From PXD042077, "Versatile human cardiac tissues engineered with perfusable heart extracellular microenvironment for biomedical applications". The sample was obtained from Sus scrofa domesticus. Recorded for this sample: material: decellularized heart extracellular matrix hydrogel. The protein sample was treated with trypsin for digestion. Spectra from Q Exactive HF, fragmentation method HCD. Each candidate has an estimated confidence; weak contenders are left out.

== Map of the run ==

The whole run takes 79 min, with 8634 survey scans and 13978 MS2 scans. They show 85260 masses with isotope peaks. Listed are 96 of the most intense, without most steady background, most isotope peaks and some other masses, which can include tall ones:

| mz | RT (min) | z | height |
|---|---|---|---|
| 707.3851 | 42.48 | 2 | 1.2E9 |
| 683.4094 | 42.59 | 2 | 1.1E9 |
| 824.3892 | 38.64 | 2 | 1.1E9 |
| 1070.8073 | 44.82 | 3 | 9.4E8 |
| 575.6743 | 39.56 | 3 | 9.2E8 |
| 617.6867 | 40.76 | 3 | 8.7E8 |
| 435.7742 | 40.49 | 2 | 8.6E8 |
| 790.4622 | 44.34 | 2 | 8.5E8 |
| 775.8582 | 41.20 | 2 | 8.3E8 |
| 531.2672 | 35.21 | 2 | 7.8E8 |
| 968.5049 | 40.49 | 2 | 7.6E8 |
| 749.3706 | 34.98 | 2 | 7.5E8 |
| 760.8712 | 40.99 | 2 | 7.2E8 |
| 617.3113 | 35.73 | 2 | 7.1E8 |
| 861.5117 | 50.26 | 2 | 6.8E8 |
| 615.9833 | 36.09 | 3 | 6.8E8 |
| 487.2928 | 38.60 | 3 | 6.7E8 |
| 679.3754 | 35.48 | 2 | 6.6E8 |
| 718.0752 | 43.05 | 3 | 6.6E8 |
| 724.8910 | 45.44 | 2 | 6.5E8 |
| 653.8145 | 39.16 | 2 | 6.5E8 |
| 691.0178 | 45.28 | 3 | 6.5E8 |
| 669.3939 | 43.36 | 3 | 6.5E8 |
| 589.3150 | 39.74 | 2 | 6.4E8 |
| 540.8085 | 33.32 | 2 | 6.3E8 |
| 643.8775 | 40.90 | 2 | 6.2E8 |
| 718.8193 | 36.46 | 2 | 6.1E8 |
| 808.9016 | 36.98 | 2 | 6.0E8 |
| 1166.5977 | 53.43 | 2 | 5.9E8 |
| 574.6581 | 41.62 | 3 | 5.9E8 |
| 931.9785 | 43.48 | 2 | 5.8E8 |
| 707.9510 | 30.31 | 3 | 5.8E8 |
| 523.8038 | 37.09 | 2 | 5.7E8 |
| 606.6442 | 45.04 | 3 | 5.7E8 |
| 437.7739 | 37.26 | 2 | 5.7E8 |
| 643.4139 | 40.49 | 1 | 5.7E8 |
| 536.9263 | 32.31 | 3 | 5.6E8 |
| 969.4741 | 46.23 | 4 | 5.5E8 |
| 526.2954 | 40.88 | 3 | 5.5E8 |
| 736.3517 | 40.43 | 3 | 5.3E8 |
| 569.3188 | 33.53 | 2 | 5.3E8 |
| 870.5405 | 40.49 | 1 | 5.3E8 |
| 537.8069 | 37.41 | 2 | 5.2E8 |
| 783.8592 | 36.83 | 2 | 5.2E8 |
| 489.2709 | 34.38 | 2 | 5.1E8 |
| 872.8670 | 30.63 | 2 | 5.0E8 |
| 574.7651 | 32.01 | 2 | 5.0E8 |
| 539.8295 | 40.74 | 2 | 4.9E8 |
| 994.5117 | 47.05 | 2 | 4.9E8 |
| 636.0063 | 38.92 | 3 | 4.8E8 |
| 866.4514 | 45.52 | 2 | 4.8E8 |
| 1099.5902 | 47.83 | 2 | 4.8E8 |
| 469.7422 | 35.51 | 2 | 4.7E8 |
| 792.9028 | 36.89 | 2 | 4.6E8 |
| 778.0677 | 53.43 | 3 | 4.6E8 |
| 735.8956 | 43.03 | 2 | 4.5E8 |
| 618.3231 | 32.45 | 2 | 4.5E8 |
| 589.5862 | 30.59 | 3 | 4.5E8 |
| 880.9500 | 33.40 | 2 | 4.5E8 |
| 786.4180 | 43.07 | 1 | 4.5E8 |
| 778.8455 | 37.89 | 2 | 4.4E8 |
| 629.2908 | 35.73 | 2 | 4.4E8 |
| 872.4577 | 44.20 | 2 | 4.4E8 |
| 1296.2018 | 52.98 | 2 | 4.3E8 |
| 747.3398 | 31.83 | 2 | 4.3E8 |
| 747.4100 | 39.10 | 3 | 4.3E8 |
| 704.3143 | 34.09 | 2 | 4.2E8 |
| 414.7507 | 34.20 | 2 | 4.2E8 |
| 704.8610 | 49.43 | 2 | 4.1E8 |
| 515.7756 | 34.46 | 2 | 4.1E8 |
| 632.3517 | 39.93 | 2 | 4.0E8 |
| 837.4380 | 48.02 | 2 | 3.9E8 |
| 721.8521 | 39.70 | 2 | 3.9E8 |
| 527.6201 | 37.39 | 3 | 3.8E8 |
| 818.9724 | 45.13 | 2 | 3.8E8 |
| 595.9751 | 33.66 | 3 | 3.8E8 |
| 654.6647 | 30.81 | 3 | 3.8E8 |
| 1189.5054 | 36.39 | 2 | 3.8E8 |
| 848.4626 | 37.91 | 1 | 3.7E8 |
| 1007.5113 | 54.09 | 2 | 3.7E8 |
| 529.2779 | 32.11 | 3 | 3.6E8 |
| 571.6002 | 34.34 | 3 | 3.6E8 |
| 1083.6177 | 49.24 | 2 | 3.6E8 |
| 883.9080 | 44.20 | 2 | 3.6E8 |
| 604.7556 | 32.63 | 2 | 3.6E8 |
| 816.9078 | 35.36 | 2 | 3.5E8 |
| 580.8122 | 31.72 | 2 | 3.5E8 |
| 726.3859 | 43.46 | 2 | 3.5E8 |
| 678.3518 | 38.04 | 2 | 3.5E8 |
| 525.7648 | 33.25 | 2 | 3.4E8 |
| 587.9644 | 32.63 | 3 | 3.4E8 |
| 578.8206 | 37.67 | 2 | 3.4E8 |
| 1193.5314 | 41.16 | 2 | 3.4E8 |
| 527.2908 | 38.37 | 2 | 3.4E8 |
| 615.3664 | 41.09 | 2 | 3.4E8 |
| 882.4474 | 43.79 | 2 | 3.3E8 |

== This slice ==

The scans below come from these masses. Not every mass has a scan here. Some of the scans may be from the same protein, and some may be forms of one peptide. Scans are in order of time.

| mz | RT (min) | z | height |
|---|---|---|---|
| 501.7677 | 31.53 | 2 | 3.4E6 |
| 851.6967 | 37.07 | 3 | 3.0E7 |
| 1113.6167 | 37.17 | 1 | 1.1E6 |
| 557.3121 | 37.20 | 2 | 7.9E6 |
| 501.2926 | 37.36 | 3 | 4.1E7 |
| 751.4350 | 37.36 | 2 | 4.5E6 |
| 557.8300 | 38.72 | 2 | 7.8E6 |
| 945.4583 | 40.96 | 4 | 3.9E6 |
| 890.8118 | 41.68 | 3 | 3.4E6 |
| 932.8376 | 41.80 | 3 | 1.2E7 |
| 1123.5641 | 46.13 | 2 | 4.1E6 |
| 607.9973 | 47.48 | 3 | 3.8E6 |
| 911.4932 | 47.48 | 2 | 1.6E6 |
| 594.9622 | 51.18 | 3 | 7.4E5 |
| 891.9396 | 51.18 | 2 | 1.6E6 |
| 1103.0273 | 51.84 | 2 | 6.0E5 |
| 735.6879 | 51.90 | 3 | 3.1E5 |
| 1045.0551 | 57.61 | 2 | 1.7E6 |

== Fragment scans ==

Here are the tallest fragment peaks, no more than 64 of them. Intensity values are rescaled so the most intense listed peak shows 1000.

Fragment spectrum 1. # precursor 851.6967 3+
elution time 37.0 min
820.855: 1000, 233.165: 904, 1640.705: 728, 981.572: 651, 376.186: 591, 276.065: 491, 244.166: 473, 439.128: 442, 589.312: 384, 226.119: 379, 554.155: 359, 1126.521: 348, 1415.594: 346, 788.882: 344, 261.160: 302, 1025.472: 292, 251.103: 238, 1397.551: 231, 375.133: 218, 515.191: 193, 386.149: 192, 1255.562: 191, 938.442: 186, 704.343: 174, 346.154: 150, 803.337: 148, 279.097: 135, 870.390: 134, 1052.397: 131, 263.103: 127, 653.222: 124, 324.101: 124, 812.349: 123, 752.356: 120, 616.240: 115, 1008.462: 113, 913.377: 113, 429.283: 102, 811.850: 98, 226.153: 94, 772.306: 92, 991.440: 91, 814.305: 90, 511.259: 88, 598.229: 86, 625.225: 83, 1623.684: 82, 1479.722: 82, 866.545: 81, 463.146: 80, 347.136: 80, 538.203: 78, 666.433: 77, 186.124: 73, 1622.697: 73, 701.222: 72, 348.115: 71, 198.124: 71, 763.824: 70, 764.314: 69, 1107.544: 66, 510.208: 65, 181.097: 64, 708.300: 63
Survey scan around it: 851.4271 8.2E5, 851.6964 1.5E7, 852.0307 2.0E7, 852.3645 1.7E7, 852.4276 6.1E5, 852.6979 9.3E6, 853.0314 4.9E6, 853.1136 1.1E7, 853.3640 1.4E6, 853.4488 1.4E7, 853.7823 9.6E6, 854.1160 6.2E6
Top hit: LFDYC(cam)DVPQC(cam)ETSSFDC(cam)GKPK, confident, 99%
Assigned peaks: 186.124 = int(GK), 198.124 = int(PQ-CO), 226.119 = int(PQ), 226.153 = y(2)-H2O, 233.165 = a(2), 244.166 = y(2), 251.103 = int(DY-CO), 261.160 = b(2), 263.103 = int(FD), 276.065 = int(C(cam)D), 279.097 = int(DY), 324.101 = int(YC(cam)), 346.154 = int(C(cam)GK), 375.133 = int(C(cam)DV), 376.186 = b(3), 386.149 = int(PQC(cam)), 429.283 = y(4), 439.128 = int(DYC(cam)), 515.191 = int(PQC(cam)E), 554.155 = int(DYC(cam)D), 589.312 = y(5), 616.240 = int(PQC(cam)ET), 704.343 = y(6), 708.300 = y(12) 2+, 763.824 = y(13)-NH3 2+, 811.850 = y(14)-H2O 2+, 812.349 = y(14)-NH3 2+, 814.305 = b(6), 820.855 = y(14) 2+, 870.390 = y(15) 2+, 913.377 = b(7), 938.442 = y(8), 1025.472 = y(9), 1126.521 = y(10), 1255.562 = y(11), 1415.594 = y(12), 1622.697 = y(14)-H2O, 1623.684 = y(14)-NH3, 1640.705 = y(14)

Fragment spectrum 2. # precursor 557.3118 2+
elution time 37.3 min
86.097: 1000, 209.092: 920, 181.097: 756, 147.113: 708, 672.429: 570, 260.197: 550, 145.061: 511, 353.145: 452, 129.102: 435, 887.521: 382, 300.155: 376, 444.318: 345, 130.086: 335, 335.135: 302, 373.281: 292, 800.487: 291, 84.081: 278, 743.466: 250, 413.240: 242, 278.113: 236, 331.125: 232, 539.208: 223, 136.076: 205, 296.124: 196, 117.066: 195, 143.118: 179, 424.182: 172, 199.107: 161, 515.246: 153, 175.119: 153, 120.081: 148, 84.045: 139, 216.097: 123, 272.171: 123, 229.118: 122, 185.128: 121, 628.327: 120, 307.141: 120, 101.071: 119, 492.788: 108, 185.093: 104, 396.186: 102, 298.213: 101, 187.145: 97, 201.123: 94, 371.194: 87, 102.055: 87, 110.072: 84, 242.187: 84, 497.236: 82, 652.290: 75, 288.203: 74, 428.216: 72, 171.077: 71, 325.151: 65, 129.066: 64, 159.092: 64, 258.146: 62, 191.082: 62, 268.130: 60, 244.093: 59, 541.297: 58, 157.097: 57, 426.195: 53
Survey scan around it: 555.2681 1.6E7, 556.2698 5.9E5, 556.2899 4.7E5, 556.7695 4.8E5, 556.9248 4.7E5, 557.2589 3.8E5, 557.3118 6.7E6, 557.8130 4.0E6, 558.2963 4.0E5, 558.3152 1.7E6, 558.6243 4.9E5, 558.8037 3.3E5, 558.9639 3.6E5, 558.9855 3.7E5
Top hit: EPSGADIALLK, confident, 99%
Assigned peaks: 84.045 = immonium E-H2O, 84.081 = immonium K-NH3, 86.097 = immonium L/I, 101.071 = int(GA-CO), 102.055 = a(1), 117.066 = int(SG-CO), 129.066 = int(GA), 129.102 = y(1)-H2O, 130.086 = y(1)-NH3, 145.061 = int(SG), 147.113 = y(1), 157.097 = int(PS-CO), 185.093 = int(PS), 185.128 = int(IA), 199.107 = a(2), 201.123 = int(DI-CO), 209.092 = b(2)-H2O, 216.097 = int(SGA), 229.118 = int(DI), 242.187 = y(2)-H2O, 244.093 = int(GAD), 260.197 = y(2), 296.124 = b(3)-H2O, 298.213 = int(IAL), 300.155 = int(ADI), 331.125 = int(SGAD), 353.145 = b(4)-H2O, 371.194 = int(ADIA), 373.281 = y(3), 413.240 = int(DIAL), 424.182 = b(5)-H2O, 444.318 = y(4), 492.788 = y(10) 2+, 539.208 = b(6)-H2O, 652.290 = b(7)-H2O, 672.429 = y(6), 743.466 = y(7), 800.487 = y(8), 887.521 = y(9)

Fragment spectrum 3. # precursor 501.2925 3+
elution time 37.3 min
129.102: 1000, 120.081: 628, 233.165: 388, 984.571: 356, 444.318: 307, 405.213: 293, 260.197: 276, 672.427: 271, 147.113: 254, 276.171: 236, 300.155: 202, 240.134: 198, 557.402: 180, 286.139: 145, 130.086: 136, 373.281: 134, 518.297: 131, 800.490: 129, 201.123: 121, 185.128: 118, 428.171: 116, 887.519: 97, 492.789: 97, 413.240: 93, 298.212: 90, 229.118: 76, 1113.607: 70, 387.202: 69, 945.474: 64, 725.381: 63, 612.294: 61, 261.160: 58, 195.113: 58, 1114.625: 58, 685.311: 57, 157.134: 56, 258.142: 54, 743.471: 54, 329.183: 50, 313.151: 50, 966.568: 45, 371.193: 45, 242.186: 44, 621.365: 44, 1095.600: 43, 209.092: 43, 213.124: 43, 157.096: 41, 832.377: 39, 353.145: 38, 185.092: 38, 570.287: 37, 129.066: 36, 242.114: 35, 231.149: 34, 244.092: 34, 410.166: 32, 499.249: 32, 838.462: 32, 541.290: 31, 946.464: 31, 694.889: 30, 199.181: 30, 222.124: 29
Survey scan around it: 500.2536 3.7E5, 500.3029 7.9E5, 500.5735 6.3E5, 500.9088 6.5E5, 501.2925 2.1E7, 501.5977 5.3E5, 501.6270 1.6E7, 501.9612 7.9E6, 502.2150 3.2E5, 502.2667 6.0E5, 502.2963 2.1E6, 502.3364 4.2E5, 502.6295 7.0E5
Against scan 2, the neutral mass is about 388.25 Da heavier. Recurring here: that scan's y(2), y(3), y(4), y(6), y(7), y(8), y(9) and y(10) 2+.
Top hit: LFKEPSGADIALLK, confident, 99%
Assigned peaks: 120.081 = immonium F, 129.066 = int(GA), 129.102 = y(1)-H2O, 130.086 = y(1)-NH3, 147.113 = y(1), 157.096 = int(PS-CO), 157.134 = int(IA-CO), 185.092 = int(PS), 185.128 = int(IA), 201.123 = int(DI-CO), 229.118 = int(DI), 233.165 = a(2), 240.134 = int(KE-H2O), 242.114 = int(PSG), 242.186 = y(2)-H2O, 244.092 = int(GAD), 258.142 = int(KE), 260.197 = y(2), 261.160 = b(2), 276.171 = int(FK), 298.212 = int(IAL), 300.155 = int(ADI), 313.151 = int(PSGA), 371.193 = int(ADIA), 373.281 = y(3), 387.202 = int(FKE-H2O), 405.213 = int(FKE), 413.240 = int(DIAL), 444.318 = y(4), 492.789 = y(10) 2+, 518.297 = b(4), 557.402 = y(5), 672.427 = y(6), 694.889 = y(13) 2+, 743.471 = y(7), 800.490 = y(8), 887.519 = y(9), 945.474 = b(9), 966.568 = y(10)-H2O, 984.571 = y(10), 1095.600 = y(11)-H2O, 1113.607 = y(11)

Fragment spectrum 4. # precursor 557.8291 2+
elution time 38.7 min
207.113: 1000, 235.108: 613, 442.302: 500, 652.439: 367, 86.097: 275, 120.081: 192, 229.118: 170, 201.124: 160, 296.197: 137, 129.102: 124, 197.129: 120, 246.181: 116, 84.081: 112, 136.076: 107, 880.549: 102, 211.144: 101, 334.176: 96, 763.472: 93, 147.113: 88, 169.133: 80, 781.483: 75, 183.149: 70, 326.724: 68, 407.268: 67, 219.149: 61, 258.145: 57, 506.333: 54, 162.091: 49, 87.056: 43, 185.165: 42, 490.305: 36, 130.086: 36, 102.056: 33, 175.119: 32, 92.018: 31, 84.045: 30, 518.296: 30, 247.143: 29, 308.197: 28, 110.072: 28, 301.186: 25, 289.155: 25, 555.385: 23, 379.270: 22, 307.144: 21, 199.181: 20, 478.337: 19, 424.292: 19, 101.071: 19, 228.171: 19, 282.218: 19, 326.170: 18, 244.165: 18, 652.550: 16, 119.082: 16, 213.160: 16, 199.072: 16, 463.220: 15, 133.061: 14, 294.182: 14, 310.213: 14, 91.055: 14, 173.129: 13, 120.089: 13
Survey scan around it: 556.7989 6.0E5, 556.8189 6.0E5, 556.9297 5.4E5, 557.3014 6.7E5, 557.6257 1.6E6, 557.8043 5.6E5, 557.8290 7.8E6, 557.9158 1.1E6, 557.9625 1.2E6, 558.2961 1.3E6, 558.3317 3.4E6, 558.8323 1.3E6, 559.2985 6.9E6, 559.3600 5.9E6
Top hit: SFVEPLPVVK, confident, 99%
Assigned peaks: 84.045 = immonium E-H2O, 84.081 = immonium K-NH3, 86.097 = immonium L/I, 102.056 = immonium E, 120.081 = immonium F, 129.102 = y(1)-H2O, 130.086 = y(1)-NH3, 147.113 = y(1), 169.133 = int(PV-CO), 183.149 = int(PL-CO), 197.129 = int(PV), 201.124 = int(VE-CO), 207.113 = a(2), 211.144 = int(PL), 219.149 = int(FV-CO), 228.171 = y(2)-H2O, 229.118 = int(VE), 235.108 = b(2), 246.181 = y(2), 247.143 = int(FV), 296.197 = int(PVV), 308.197 = int(PLP), 310.213 = int(LPV), 326.170 = int(VEP), 326.724 = y(6) 2+, 334.176 = b(3), 407.268 = int(PLPV), 424.292 = y(4)-H2O, 442.302 = y(4), 463.220 = b(4), 506.333 = int(PLPVV), 555.385 = y(5), 652.439 = y(6), 763.472 = y(7)-H2O, 781.483 = y(7), 880.549 = y(8)

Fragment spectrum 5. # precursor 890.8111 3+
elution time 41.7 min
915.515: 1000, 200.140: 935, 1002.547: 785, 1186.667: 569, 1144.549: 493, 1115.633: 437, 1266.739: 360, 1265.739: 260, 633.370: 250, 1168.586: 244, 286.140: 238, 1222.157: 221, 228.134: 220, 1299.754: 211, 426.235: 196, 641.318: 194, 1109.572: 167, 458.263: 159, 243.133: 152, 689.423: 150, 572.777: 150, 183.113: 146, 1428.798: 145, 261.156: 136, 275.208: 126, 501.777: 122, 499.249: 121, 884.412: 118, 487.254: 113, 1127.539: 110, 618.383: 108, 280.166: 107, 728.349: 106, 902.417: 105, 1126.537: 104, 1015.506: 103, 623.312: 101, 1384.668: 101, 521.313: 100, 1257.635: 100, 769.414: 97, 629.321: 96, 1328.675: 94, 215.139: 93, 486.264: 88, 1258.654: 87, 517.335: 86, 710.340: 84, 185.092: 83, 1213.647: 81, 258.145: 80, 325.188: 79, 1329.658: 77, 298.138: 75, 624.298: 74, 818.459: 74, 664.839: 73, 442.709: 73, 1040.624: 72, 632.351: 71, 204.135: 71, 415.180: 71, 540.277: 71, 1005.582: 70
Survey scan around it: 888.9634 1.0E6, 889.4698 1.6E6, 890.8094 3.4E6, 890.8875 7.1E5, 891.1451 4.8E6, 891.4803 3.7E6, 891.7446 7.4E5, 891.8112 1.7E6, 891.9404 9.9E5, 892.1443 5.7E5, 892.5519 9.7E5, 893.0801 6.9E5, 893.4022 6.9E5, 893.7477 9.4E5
Top hit: NLPSLQNTSSSLEIALSPEATLEKK, confident, 99%
Assigned peaks: 185.092 = int(PS), 200.140 = a(2), 215.139 = int(TL), 228.134 = b(2), 243.133 = int(LE), 258.145 = int(EK), 275.208 = y(2), 298.138 = int(PEA), 325.188 = b(3), 426.235 = int(PSLQ), 458.263 = y(8) 2+, 501.777 = y(9) 2+, 517.335 = y(4), 540.277 = int(PSLQN), 618.383 = y(5), 641.318 = int(PEATLE), 689.423 = y(6), 818.459 = y(7), 915.515 = y(8), 1002.547 = y(9), 1115.633 = y(10), 1186.667 = y(11), 1213.647 = y(23)-NH3 2+, 1222.157 = y(23) 2+, 1299.754 = y(12), 1428.798 = y(13)

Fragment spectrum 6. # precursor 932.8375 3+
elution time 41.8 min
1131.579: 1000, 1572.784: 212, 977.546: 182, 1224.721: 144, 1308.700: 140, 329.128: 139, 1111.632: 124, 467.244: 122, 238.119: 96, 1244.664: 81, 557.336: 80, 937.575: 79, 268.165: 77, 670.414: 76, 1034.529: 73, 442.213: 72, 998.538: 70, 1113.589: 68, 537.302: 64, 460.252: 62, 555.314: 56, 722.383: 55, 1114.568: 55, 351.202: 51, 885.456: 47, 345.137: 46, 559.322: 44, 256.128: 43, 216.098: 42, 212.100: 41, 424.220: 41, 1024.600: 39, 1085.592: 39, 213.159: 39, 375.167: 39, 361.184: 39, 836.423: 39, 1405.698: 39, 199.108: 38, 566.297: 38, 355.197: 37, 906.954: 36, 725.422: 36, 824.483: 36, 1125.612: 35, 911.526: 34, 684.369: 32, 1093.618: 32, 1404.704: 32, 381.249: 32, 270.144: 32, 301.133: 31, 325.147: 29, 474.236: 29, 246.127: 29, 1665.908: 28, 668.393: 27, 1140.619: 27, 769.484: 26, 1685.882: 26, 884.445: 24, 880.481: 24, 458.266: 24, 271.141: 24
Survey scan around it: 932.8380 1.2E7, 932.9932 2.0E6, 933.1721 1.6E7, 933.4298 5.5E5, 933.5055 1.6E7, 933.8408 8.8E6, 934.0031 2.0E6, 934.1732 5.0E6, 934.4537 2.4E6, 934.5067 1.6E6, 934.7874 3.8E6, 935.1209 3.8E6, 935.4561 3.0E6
Top hit: LSSPAVITDKVIPAC(cam)LPTPNYVVADR, confident, 99%
Assigned peaks: 199.108 = int(PT), 213.159 = int(VI), 238.119 = int(SPA-H2O), 256.128 = int(SPA), 268.165 = int(PAV), 270.144 = b(3)-H2O, 329.128 = int(PAC(cam)), 355.197 = int(SPAV), 361.184 = y(3), 375.167 = int(PNY), 381.249 = int(PAVI), 442.213 = int(IPAC(cam)), 460.252 = y(4), 467.244 = y(8) 2+, 474.236 = int(PNYV), 537.302 = b(6)-H2O, 555.314 = b(6), 559.322 = y(5), 566.297 = y(10) 2+, 668.393 = b(7), 722.383 = y(6), 836.423 = y(7), 1034.529 = y(9), 1093.618 = b(11)-H2O, 1111.632 = b(11), 1114.568 = y(10)-NH3, 1131.579 = y(10), 1224.721 = b(12), 1244.664 = y(11), 1404.704 = y(12), 1405.698 = y(12) isotope, 1572.784 = y(14), 1665.908 = b(16), 1685.882 = y(15)

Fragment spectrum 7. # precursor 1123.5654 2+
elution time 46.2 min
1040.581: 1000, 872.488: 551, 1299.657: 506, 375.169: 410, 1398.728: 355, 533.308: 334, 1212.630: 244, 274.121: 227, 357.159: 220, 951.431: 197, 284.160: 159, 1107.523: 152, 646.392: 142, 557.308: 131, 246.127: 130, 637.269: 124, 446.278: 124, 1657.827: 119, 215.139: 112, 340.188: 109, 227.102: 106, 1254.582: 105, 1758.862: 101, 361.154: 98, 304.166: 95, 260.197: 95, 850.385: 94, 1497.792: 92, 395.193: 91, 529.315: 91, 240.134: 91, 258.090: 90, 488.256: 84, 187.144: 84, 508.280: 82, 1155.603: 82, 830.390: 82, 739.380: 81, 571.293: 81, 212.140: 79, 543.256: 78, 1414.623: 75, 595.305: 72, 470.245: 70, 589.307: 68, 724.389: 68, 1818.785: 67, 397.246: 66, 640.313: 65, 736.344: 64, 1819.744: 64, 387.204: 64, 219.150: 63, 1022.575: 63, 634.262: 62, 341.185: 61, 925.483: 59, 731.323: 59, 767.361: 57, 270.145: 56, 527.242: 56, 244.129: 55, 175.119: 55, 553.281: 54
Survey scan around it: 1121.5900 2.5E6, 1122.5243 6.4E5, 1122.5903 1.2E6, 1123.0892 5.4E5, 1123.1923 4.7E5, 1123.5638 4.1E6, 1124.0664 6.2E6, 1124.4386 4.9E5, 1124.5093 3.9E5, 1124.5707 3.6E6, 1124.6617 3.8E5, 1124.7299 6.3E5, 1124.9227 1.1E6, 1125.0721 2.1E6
Top hit: TLC(cam)LTC(cam)VVSGDPAPEISWLK, confident, 99%
Assigned peaks: 187.144 = a(2), 215.139 = b(2), 227.102 = int(PE), 244.129 = int(VSG), 246.127 = int(LC(cam)-CO), 260.197 = y(2), 274.121 = int(LC(cam)), 340.188 = int(PEI), 357.159 = b(3)-H2O, 361.154 = int(TC(cam)V), 375.169 = b(3), 387.204 = int(LC(cam)L), 395.193 = int(PAPE), 446.278 = y(3), 470.245 = b(4)-H2O, 488.256 = b(4), 508.280 = int(PAPEI), 533.308 = y(4), 571.293 = b(5)-H2O, 589.307 = b(5), 595.305 = int(PAPEIS), 646.392 = y(5), 731.323 = b(6)-H2O, 830.390 = b(7)-H2O, 872.488 = y(7), 1022.575 = y(9)-H2O, 1040.581 = y(9), 1155.603 = y(10), 1212.630 = y(11), 1299.657 = y(12), 1398.728 = y(13), 1497.792 = y(14), 1657.827 = y(15), 1758.862 = y(16)

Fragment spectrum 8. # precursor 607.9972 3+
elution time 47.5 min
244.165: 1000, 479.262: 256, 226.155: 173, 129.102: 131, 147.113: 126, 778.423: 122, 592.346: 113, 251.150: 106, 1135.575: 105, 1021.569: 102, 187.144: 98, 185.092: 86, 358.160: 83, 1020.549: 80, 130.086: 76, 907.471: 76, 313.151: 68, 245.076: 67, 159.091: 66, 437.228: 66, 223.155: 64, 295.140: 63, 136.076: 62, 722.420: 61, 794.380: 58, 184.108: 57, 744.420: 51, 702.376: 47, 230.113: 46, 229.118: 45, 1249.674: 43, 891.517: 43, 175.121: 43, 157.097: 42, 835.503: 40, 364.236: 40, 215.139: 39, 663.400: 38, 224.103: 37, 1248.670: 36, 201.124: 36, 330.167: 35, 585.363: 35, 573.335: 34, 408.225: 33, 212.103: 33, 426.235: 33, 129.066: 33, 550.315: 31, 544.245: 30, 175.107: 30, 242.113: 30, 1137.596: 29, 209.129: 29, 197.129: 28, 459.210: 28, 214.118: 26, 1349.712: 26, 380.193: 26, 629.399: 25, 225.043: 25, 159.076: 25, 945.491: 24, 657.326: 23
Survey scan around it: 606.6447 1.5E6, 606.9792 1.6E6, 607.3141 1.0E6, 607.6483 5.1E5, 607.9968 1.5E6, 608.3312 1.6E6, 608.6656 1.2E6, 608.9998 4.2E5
Top hit: AGTTLDEIWLHILDPK, confident, 99%
Assigned peaks: 129.066 = b(2), 129.102 = y(1)-H2O, 130.086 = y(1)-NH3, 147.113 = y(1), 159.091 = immonium W, 212.103 = b(3)-H2O, 226.155 = y(2)-H2O, 230.113 = b(3), 244.165 = y(2), 313.151 = b(4)-H2O, 330.167 = int(TLD), 358.160 = int(LDE), 364.236 = int(LHI), 426.235 = b(5)-H2O, 437.228 = int(WLH), 459.210 = int(TLDE), 479.262 = int(HILD), 550.315 = int(IWLH), 585.363 = y(5), 722.420 = y(6), 835.503 = y(7)

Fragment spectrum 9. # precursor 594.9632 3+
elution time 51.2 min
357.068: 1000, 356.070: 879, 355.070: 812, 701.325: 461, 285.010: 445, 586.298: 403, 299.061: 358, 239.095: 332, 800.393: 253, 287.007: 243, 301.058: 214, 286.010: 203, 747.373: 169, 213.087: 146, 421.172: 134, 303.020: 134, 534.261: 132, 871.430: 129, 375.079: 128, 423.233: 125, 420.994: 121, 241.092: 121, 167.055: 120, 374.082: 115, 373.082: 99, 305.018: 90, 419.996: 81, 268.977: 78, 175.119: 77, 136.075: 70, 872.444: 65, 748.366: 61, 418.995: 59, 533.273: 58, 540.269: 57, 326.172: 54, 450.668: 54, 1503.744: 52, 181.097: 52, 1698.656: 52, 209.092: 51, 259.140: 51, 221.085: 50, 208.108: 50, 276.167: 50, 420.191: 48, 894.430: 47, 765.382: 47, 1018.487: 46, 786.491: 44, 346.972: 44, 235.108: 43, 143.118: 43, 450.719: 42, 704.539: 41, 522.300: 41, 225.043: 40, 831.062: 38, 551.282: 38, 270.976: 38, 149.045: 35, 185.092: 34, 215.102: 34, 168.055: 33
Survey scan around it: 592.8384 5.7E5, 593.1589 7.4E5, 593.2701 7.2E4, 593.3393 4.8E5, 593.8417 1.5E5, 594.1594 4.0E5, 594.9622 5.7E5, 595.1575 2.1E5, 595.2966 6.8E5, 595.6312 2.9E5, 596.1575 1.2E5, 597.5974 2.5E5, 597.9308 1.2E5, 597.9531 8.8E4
Top hit: QPPDLVDFAVDYFTR, confident, 99%
Assigned peaks: 136.075 = immonium Y, 175.119 = y(1), 208.108 = b(2)-H2O, 209.092 = b(2)-NH3, 259.140 = y(2)-NH3, 276.167 = y(2), 326.172 = int(PDL), 420.191 = b(4)-H2O, 421.172 = b(4)-NH3, 423.233 = y(3), 533.273 = b(5)-H2O, 540.269 = int(PDLVD), 551.282 = b(5), 586.298 = y(4), 701.325 = y(5), 747.373 = b(7)-H2O, 765.382 = b(7), 800.393 = y(6), 871.430 = y(7), 894.430 = b(8)-H2O

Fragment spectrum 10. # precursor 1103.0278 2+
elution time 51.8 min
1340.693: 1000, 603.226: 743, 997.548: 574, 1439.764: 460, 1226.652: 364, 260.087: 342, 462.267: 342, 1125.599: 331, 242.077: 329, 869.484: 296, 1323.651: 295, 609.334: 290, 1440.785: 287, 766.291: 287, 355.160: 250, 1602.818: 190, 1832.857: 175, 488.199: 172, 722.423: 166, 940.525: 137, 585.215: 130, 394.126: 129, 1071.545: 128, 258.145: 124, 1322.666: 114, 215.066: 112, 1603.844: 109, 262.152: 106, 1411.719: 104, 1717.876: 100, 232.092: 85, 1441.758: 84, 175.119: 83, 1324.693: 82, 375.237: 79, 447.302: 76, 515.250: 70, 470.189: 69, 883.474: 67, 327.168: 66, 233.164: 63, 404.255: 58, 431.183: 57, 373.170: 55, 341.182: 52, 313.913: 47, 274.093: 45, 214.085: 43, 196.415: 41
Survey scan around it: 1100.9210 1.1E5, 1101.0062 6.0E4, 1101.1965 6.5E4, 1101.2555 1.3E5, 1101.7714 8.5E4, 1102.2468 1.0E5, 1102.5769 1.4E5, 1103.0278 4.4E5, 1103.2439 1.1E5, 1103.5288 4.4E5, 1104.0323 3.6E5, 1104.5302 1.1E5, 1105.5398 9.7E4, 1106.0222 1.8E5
Top hit: GDSLDDYVNTQGAFLFSLSR, confident, 99%
Assigned peaks: 175.119 = y(1), 232.092 = a(3), 242.077 = b(3)-H2O, 260.087 = b(3), 262.152 = y(2), 355.160 = b(4)-H2O, 373.170 = b(4), 375.237 = y(3), 394.126 = int(DDY), 462.267 = y(4), 470.189 = b(5)-H2O, 488.199 = b(5), 585.215 = b(6)-H2O, 603.226 = b(6), 609.334 = y(5), 722.423 = y(6), 766.291 = b(7), 869.484 = y(7), 940.525 = y(8), 997.548 = y(9), 1125.599 = y(10), 1226.652 = y(11), 1322.666 = y(12)-H2O, 1323.651 = y(12)-NH3, 1340.693 = y(12), 1439.764 = y(13), 1602.818 = y(14), 1717.876 = y(15), 1832.857 = y(16)

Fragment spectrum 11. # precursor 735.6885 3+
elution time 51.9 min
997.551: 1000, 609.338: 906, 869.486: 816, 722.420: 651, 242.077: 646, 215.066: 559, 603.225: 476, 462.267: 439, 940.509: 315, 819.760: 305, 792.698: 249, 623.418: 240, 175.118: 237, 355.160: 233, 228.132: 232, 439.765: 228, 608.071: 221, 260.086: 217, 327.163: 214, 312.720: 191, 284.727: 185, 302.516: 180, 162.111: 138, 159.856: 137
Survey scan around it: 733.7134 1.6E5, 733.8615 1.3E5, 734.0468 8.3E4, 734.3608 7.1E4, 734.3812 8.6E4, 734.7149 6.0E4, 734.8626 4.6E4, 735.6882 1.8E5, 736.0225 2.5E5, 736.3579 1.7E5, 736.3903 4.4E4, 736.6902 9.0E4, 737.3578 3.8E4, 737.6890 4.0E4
The same neutral mass as scan 10, at another charge and at about the same time. Recurring here: scan 10's b(3), b(6), y(1), y(4), y(5), y(6), y(7) and y(9).
Top hit: GDSLDDYVNTQGAFLFSLSR, probable, 90%
Assigned peaks: 175.118 = y(1), 242.077 = b(3)-H2O, 260.086 = b(3), 355.160 = b(4)-H2O, 462.267 = y(4), 603.225 = b(6), 609.338 = y(5), 722.420 = y(6), 869.486 = y(7), 997.551 = y(9)

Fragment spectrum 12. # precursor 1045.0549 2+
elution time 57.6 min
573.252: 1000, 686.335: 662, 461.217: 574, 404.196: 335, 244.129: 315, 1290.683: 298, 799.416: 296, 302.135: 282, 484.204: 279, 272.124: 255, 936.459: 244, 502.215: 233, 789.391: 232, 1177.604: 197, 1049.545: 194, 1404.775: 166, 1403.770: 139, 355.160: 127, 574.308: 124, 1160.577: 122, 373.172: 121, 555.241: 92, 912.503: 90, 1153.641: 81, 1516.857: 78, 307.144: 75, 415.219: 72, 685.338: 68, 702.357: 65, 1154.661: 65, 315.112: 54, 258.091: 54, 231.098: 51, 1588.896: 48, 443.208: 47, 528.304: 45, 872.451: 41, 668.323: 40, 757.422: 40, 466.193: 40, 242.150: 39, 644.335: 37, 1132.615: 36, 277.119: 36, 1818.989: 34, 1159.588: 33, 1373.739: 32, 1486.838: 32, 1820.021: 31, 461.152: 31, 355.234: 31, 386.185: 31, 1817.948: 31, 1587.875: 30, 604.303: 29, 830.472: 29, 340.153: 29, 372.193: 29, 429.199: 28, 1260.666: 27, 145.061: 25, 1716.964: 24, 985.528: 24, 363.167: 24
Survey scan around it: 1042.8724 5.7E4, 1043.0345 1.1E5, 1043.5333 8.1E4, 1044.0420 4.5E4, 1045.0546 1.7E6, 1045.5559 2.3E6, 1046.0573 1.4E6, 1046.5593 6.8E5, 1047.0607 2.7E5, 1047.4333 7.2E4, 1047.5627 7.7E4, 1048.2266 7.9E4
Top hit: (cam)-DVTEALILQLFSQIGPC(cam)K, likely, 75%
Assigned peaks: 145.061 = a(1), 231.098 = int(TE), 242.150 = int(LQ), 244.129 = a(2), 258.091 = int(PC(cam)), 272.124 = b(2), 302.135 = int(TEA), 307.144 = y(2), 315.112 = int(GPC(cam)), 355.160 = b(3)-H2O, 355.234 = int(ILQ), 363.167 = int(FSQ), 373.172 = b(3), 386.185 = y(3)-H2O, 404.196 = y(3), 415.219 = int(TEAL), 443.208 = y(4)-H2O, 461.217 = y(4), 484.204 = b(4)-H2O, 502.215 = b(4), 555.241 = b(5)-H2O, 573.252 = b(5), 668.323 = b(6)-H2O, 685.338 = y(6)-NH3, 686.335 = b(6), 702.357 = y(6), 789.391 = y(7), 799.416 = b(7), 912.503 = b(8), 936.459 = y(8), 1049.545 = y(9), 1153.641 = b(10), 1159.588 = y(10)-H2O, 1160.577 = y(10)-NH3, 1177.604 = y(10), 1290.683 = y(11), 1403.770 = y(12), 1404.775 = y(12) isotope, 1516.857 = y(13)

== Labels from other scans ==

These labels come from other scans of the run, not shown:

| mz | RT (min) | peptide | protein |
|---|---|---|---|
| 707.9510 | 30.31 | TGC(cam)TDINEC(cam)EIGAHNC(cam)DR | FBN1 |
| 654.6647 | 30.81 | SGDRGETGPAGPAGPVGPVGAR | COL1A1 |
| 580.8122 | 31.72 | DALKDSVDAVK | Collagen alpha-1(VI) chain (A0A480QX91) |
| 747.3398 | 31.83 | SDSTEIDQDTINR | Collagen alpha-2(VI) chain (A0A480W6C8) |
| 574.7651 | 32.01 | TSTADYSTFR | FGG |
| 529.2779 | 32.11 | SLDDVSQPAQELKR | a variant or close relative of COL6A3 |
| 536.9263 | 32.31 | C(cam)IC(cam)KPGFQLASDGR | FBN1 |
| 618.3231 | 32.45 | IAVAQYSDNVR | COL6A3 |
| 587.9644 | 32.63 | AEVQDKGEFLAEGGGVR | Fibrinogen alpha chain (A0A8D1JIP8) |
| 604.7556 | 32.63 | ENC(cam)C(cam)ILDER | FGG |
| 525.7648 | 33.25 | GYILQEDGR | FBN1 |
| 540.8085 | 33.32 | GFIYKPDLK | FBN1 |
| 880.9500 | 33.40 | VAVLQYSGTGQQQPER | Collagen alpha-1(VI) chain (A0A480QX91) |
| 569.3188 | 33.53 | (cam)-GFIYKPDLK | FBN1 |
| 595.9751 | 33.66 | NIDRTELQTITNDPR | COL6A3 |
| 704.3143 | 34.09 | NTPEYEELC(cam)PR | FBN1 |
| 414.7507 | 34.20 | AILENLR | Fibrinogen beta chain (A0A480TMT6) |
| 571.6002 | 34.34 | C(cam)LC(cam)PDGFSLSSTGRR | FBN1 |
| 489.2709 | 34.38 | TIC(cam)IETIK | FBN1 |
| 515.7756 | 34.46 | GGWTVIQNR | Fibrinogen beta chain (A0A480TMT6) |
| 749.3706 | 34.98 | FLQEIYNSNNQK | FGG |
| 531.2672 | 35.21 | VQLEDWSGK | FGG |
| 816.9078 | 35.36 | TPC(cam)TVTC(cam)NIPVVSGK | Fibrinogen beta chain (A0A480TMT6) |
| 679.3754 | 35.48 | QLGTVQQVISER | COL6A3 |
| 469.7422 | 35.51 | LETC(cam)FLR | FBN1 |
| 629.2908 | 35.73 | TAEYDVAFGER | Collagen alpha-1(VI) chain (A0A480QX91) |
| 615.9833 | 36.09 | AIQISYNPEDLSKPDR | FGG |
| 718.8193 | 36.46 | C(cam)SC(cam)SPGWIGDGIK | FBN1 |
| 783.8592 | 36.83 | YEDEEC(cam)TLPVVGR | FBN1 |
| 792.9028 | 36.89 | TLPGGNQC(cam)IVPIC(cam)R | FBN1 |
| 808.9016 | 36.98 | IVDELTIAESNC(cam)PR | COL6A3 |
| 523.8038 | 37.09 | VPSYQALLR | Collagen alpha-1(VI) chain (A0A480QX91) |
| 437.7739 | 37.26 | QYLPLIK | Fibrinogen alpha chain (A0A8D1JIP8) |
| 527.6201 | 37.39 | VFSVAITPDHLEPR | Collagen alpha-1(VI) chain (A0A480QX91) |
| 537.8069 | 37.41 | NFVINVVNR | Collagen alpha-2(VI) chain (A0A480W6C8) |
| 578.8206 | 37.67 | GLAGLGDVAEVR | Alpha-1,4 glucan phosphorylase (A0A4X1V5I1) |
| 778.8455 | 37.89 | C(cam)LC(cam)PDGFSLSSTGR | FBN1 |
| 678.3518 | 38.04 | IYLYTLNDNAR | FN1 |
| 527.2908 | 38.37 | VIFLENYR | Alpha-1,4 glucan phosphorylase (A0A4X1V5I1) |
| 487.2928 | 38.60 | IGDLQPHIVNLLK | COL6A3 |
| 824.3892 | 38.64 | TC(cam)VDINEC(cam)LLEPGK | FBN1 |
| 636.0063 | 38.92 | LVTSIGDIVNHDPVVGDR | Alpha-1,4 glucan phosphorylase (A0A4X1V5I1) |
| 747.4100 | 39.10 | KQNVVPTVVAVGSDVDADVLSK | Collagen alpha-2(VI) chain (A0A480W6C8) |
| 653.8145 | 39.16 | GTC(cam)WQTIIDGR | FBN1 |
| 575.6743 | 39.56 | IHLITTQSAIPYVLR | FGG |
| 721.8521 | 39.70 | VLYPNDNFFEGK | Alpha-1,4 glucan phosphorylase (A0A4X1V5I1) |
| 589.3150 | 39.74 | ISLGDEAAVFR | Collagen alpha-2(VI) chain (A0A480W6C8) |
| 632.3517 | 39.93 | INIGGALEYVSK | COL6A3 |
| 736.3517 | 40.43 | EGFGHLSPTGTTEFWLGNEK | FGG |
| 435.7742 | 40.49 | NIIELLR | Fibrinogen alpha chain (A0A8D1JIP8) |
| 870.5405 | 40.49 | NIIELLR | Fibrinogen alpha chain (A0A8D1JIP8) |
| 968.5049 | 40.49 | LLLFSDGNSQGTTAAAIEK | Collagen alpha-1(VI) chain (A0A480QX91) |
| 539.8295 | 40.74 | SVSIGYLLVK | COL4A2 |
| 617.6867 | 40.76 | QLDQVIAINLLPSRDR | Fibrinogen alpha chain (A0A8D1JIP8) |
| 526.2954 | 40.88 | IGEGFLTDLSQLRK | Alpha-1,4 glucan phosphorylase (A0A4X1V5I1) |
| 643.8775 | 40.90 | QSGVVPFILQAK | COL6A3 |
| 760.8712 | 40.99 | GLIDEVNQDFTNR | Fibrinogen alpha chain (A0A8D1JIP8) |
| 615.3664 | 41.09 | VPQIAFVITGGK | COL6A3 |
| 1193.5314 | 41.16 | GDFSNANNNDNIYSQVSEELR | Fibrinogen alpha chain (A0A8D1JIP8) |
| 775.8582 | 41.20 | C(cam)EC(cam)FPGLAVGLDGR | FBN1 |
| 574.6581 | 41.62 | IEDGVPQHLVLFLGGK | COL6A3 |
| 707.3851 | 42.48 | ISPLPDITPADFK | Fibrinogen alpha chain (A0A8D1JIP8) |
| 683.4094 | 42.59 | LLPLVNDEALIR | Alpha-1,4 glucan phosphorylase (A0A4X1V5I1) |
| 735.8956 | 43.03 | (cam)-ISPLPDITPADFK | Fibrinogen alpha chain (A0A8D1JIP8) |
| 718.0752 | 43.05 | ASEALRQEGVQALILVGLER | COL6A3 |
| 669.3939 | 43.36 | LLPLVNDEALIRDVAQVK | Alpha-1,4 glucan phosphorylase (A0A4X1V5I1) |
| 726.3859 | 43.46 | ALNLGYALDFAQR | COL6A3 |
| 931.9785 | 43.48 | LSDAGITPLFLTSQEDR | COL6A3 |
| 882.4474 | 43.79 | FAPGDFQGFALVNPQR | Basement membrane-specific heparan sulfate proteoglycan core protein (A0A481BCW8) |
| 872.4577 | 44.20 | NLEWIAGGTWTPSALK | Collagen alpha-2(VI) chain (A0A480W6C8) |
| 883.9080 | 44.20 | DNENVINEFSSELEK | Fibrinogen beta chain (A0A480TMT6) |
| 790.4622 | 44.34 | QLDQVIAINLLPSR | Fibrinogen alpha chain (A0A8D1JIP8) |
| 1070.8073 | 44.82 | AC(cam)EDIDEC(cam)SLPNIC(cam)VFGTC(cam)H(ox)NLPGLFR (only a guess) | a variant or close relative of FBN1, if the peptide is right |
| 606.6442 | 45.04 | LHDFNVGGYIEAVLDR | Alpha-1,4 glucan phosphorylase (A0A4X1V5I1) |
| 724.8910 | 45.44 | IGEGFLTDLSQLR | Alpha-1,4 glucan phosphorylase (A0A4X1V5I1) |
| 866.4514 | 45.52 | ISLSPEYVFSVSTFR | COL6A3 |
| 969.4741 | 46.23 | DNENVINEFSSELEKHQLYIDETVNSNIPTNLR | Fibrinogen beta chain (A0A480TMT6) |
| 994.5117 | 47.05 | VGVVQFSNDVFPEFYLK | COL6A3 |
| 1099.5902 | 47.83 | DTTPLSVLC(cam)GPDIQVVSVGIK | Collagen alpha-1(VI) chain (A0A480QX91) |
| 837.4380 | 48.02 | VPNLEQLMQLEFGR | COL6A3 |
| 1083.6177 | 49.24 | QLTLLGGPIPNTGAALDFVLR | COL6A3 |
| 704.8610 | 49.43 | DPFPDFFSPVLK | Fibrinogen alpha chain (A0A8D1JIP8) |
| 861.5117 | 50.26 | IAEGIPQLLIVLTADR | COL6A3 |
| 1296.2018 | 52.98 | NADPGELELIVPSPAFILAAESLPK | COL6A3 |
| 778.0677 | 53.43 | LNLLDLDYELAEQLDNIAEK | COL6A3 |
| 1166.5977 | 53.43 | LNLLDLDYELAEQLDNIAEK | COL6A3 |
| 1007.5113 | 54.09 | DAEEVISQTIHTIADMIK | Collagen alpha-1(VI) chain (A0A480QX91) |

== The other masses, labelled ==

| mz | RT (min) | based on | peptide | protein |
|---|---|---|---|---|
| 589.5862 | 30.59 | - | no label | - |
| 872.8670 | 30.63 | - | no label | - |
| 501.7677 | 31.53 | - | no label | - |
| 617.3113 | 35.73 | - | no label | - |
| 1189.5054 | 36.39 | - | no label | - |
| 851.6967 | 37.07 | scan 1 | LFDYC(cam)DVPQC(cam)ETSSFDC(cam)GKPK | a variant or close relative of PLG |
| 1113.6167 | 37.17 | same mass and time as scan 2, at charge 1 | EPSGADIALLK | a variant or close relative of PLG |
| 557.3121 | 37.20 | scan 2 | EPSGADIALLK | a variant or close relative of PLG |
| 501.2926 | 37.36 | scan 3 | LFKEPSGADIALLK | a variant or close relative of PLG |
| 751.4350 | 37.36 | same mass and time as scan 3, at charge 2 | LFKEPSGADIALLK | a variant or close relative of PLG |
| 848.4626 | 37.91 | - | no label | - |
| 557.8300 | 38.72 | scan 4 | SFVEPLPVVK | Nascent polypeptide associated complex subunit alpha (A0A8D2C507) |
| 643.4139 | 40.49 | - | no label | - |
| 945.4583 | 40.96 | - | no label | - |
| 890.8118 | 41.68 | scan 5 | NLPSLQNTSSSLEIALSPEATLEKK | Nascent polypeptide associated complex subunit alpha (A0A8D2C507) |
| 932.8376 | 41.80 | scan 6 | LSSPAVITDKVIPAC(cam)LPTPNYVVADR | a variant or close relative of PLG |
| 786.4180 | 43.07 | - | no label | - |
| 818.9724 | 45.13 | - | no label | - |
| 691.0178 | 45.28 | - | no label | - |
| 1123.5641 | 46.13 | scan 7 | TLC(cam)LTC(cam)VVSGDPAPEISWLK | MYOM3 |
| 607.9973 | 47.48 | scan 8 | AGTTLDEIWLHILDPK | MYOM3 |
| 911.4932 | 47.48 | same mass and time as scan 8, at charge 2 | AGTTLDEIWLHILDPK | MYOM3 |
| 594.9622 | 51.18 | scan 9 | QPPDLVDFAVDYFTR | PRKAR2A |
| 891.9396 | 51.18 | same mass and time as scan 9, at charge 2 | QPPDLVDFAVDYFTR | PRKAR2A |
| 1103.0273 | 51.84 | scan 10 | GDSLDDYVNTQGAFLFSLSR | PLG |
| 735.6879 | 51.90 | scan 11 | GDSLDDYVNTQGAFLFSLSR | PLG |
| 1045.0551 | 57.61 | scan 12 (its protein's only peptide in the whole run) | (cam)-DVTEALILQLFSQIGPC(cam)K (uncertain) | TIA1, if the peptide is right (rests on one peptide) |

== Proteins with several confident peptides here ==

- Scans 1, 2, 3, 6, 10 and 11: 5 peptides of Plasminogen (PLG, P06867) or of its close relatives.
- Scans 4 and 5: 2 peptides of Nascent polypeptide associated complex subunit alpha (A0A8D2C507). These scans cover residues 533-567 of its 1953 residues.
- Scans 7 and 8: 2 peptides of Myomesin-3 (MYOM3, A0A4X1VWS4). These scans cover residues 1271-1286 and 1353-1372 of its 1464 residues.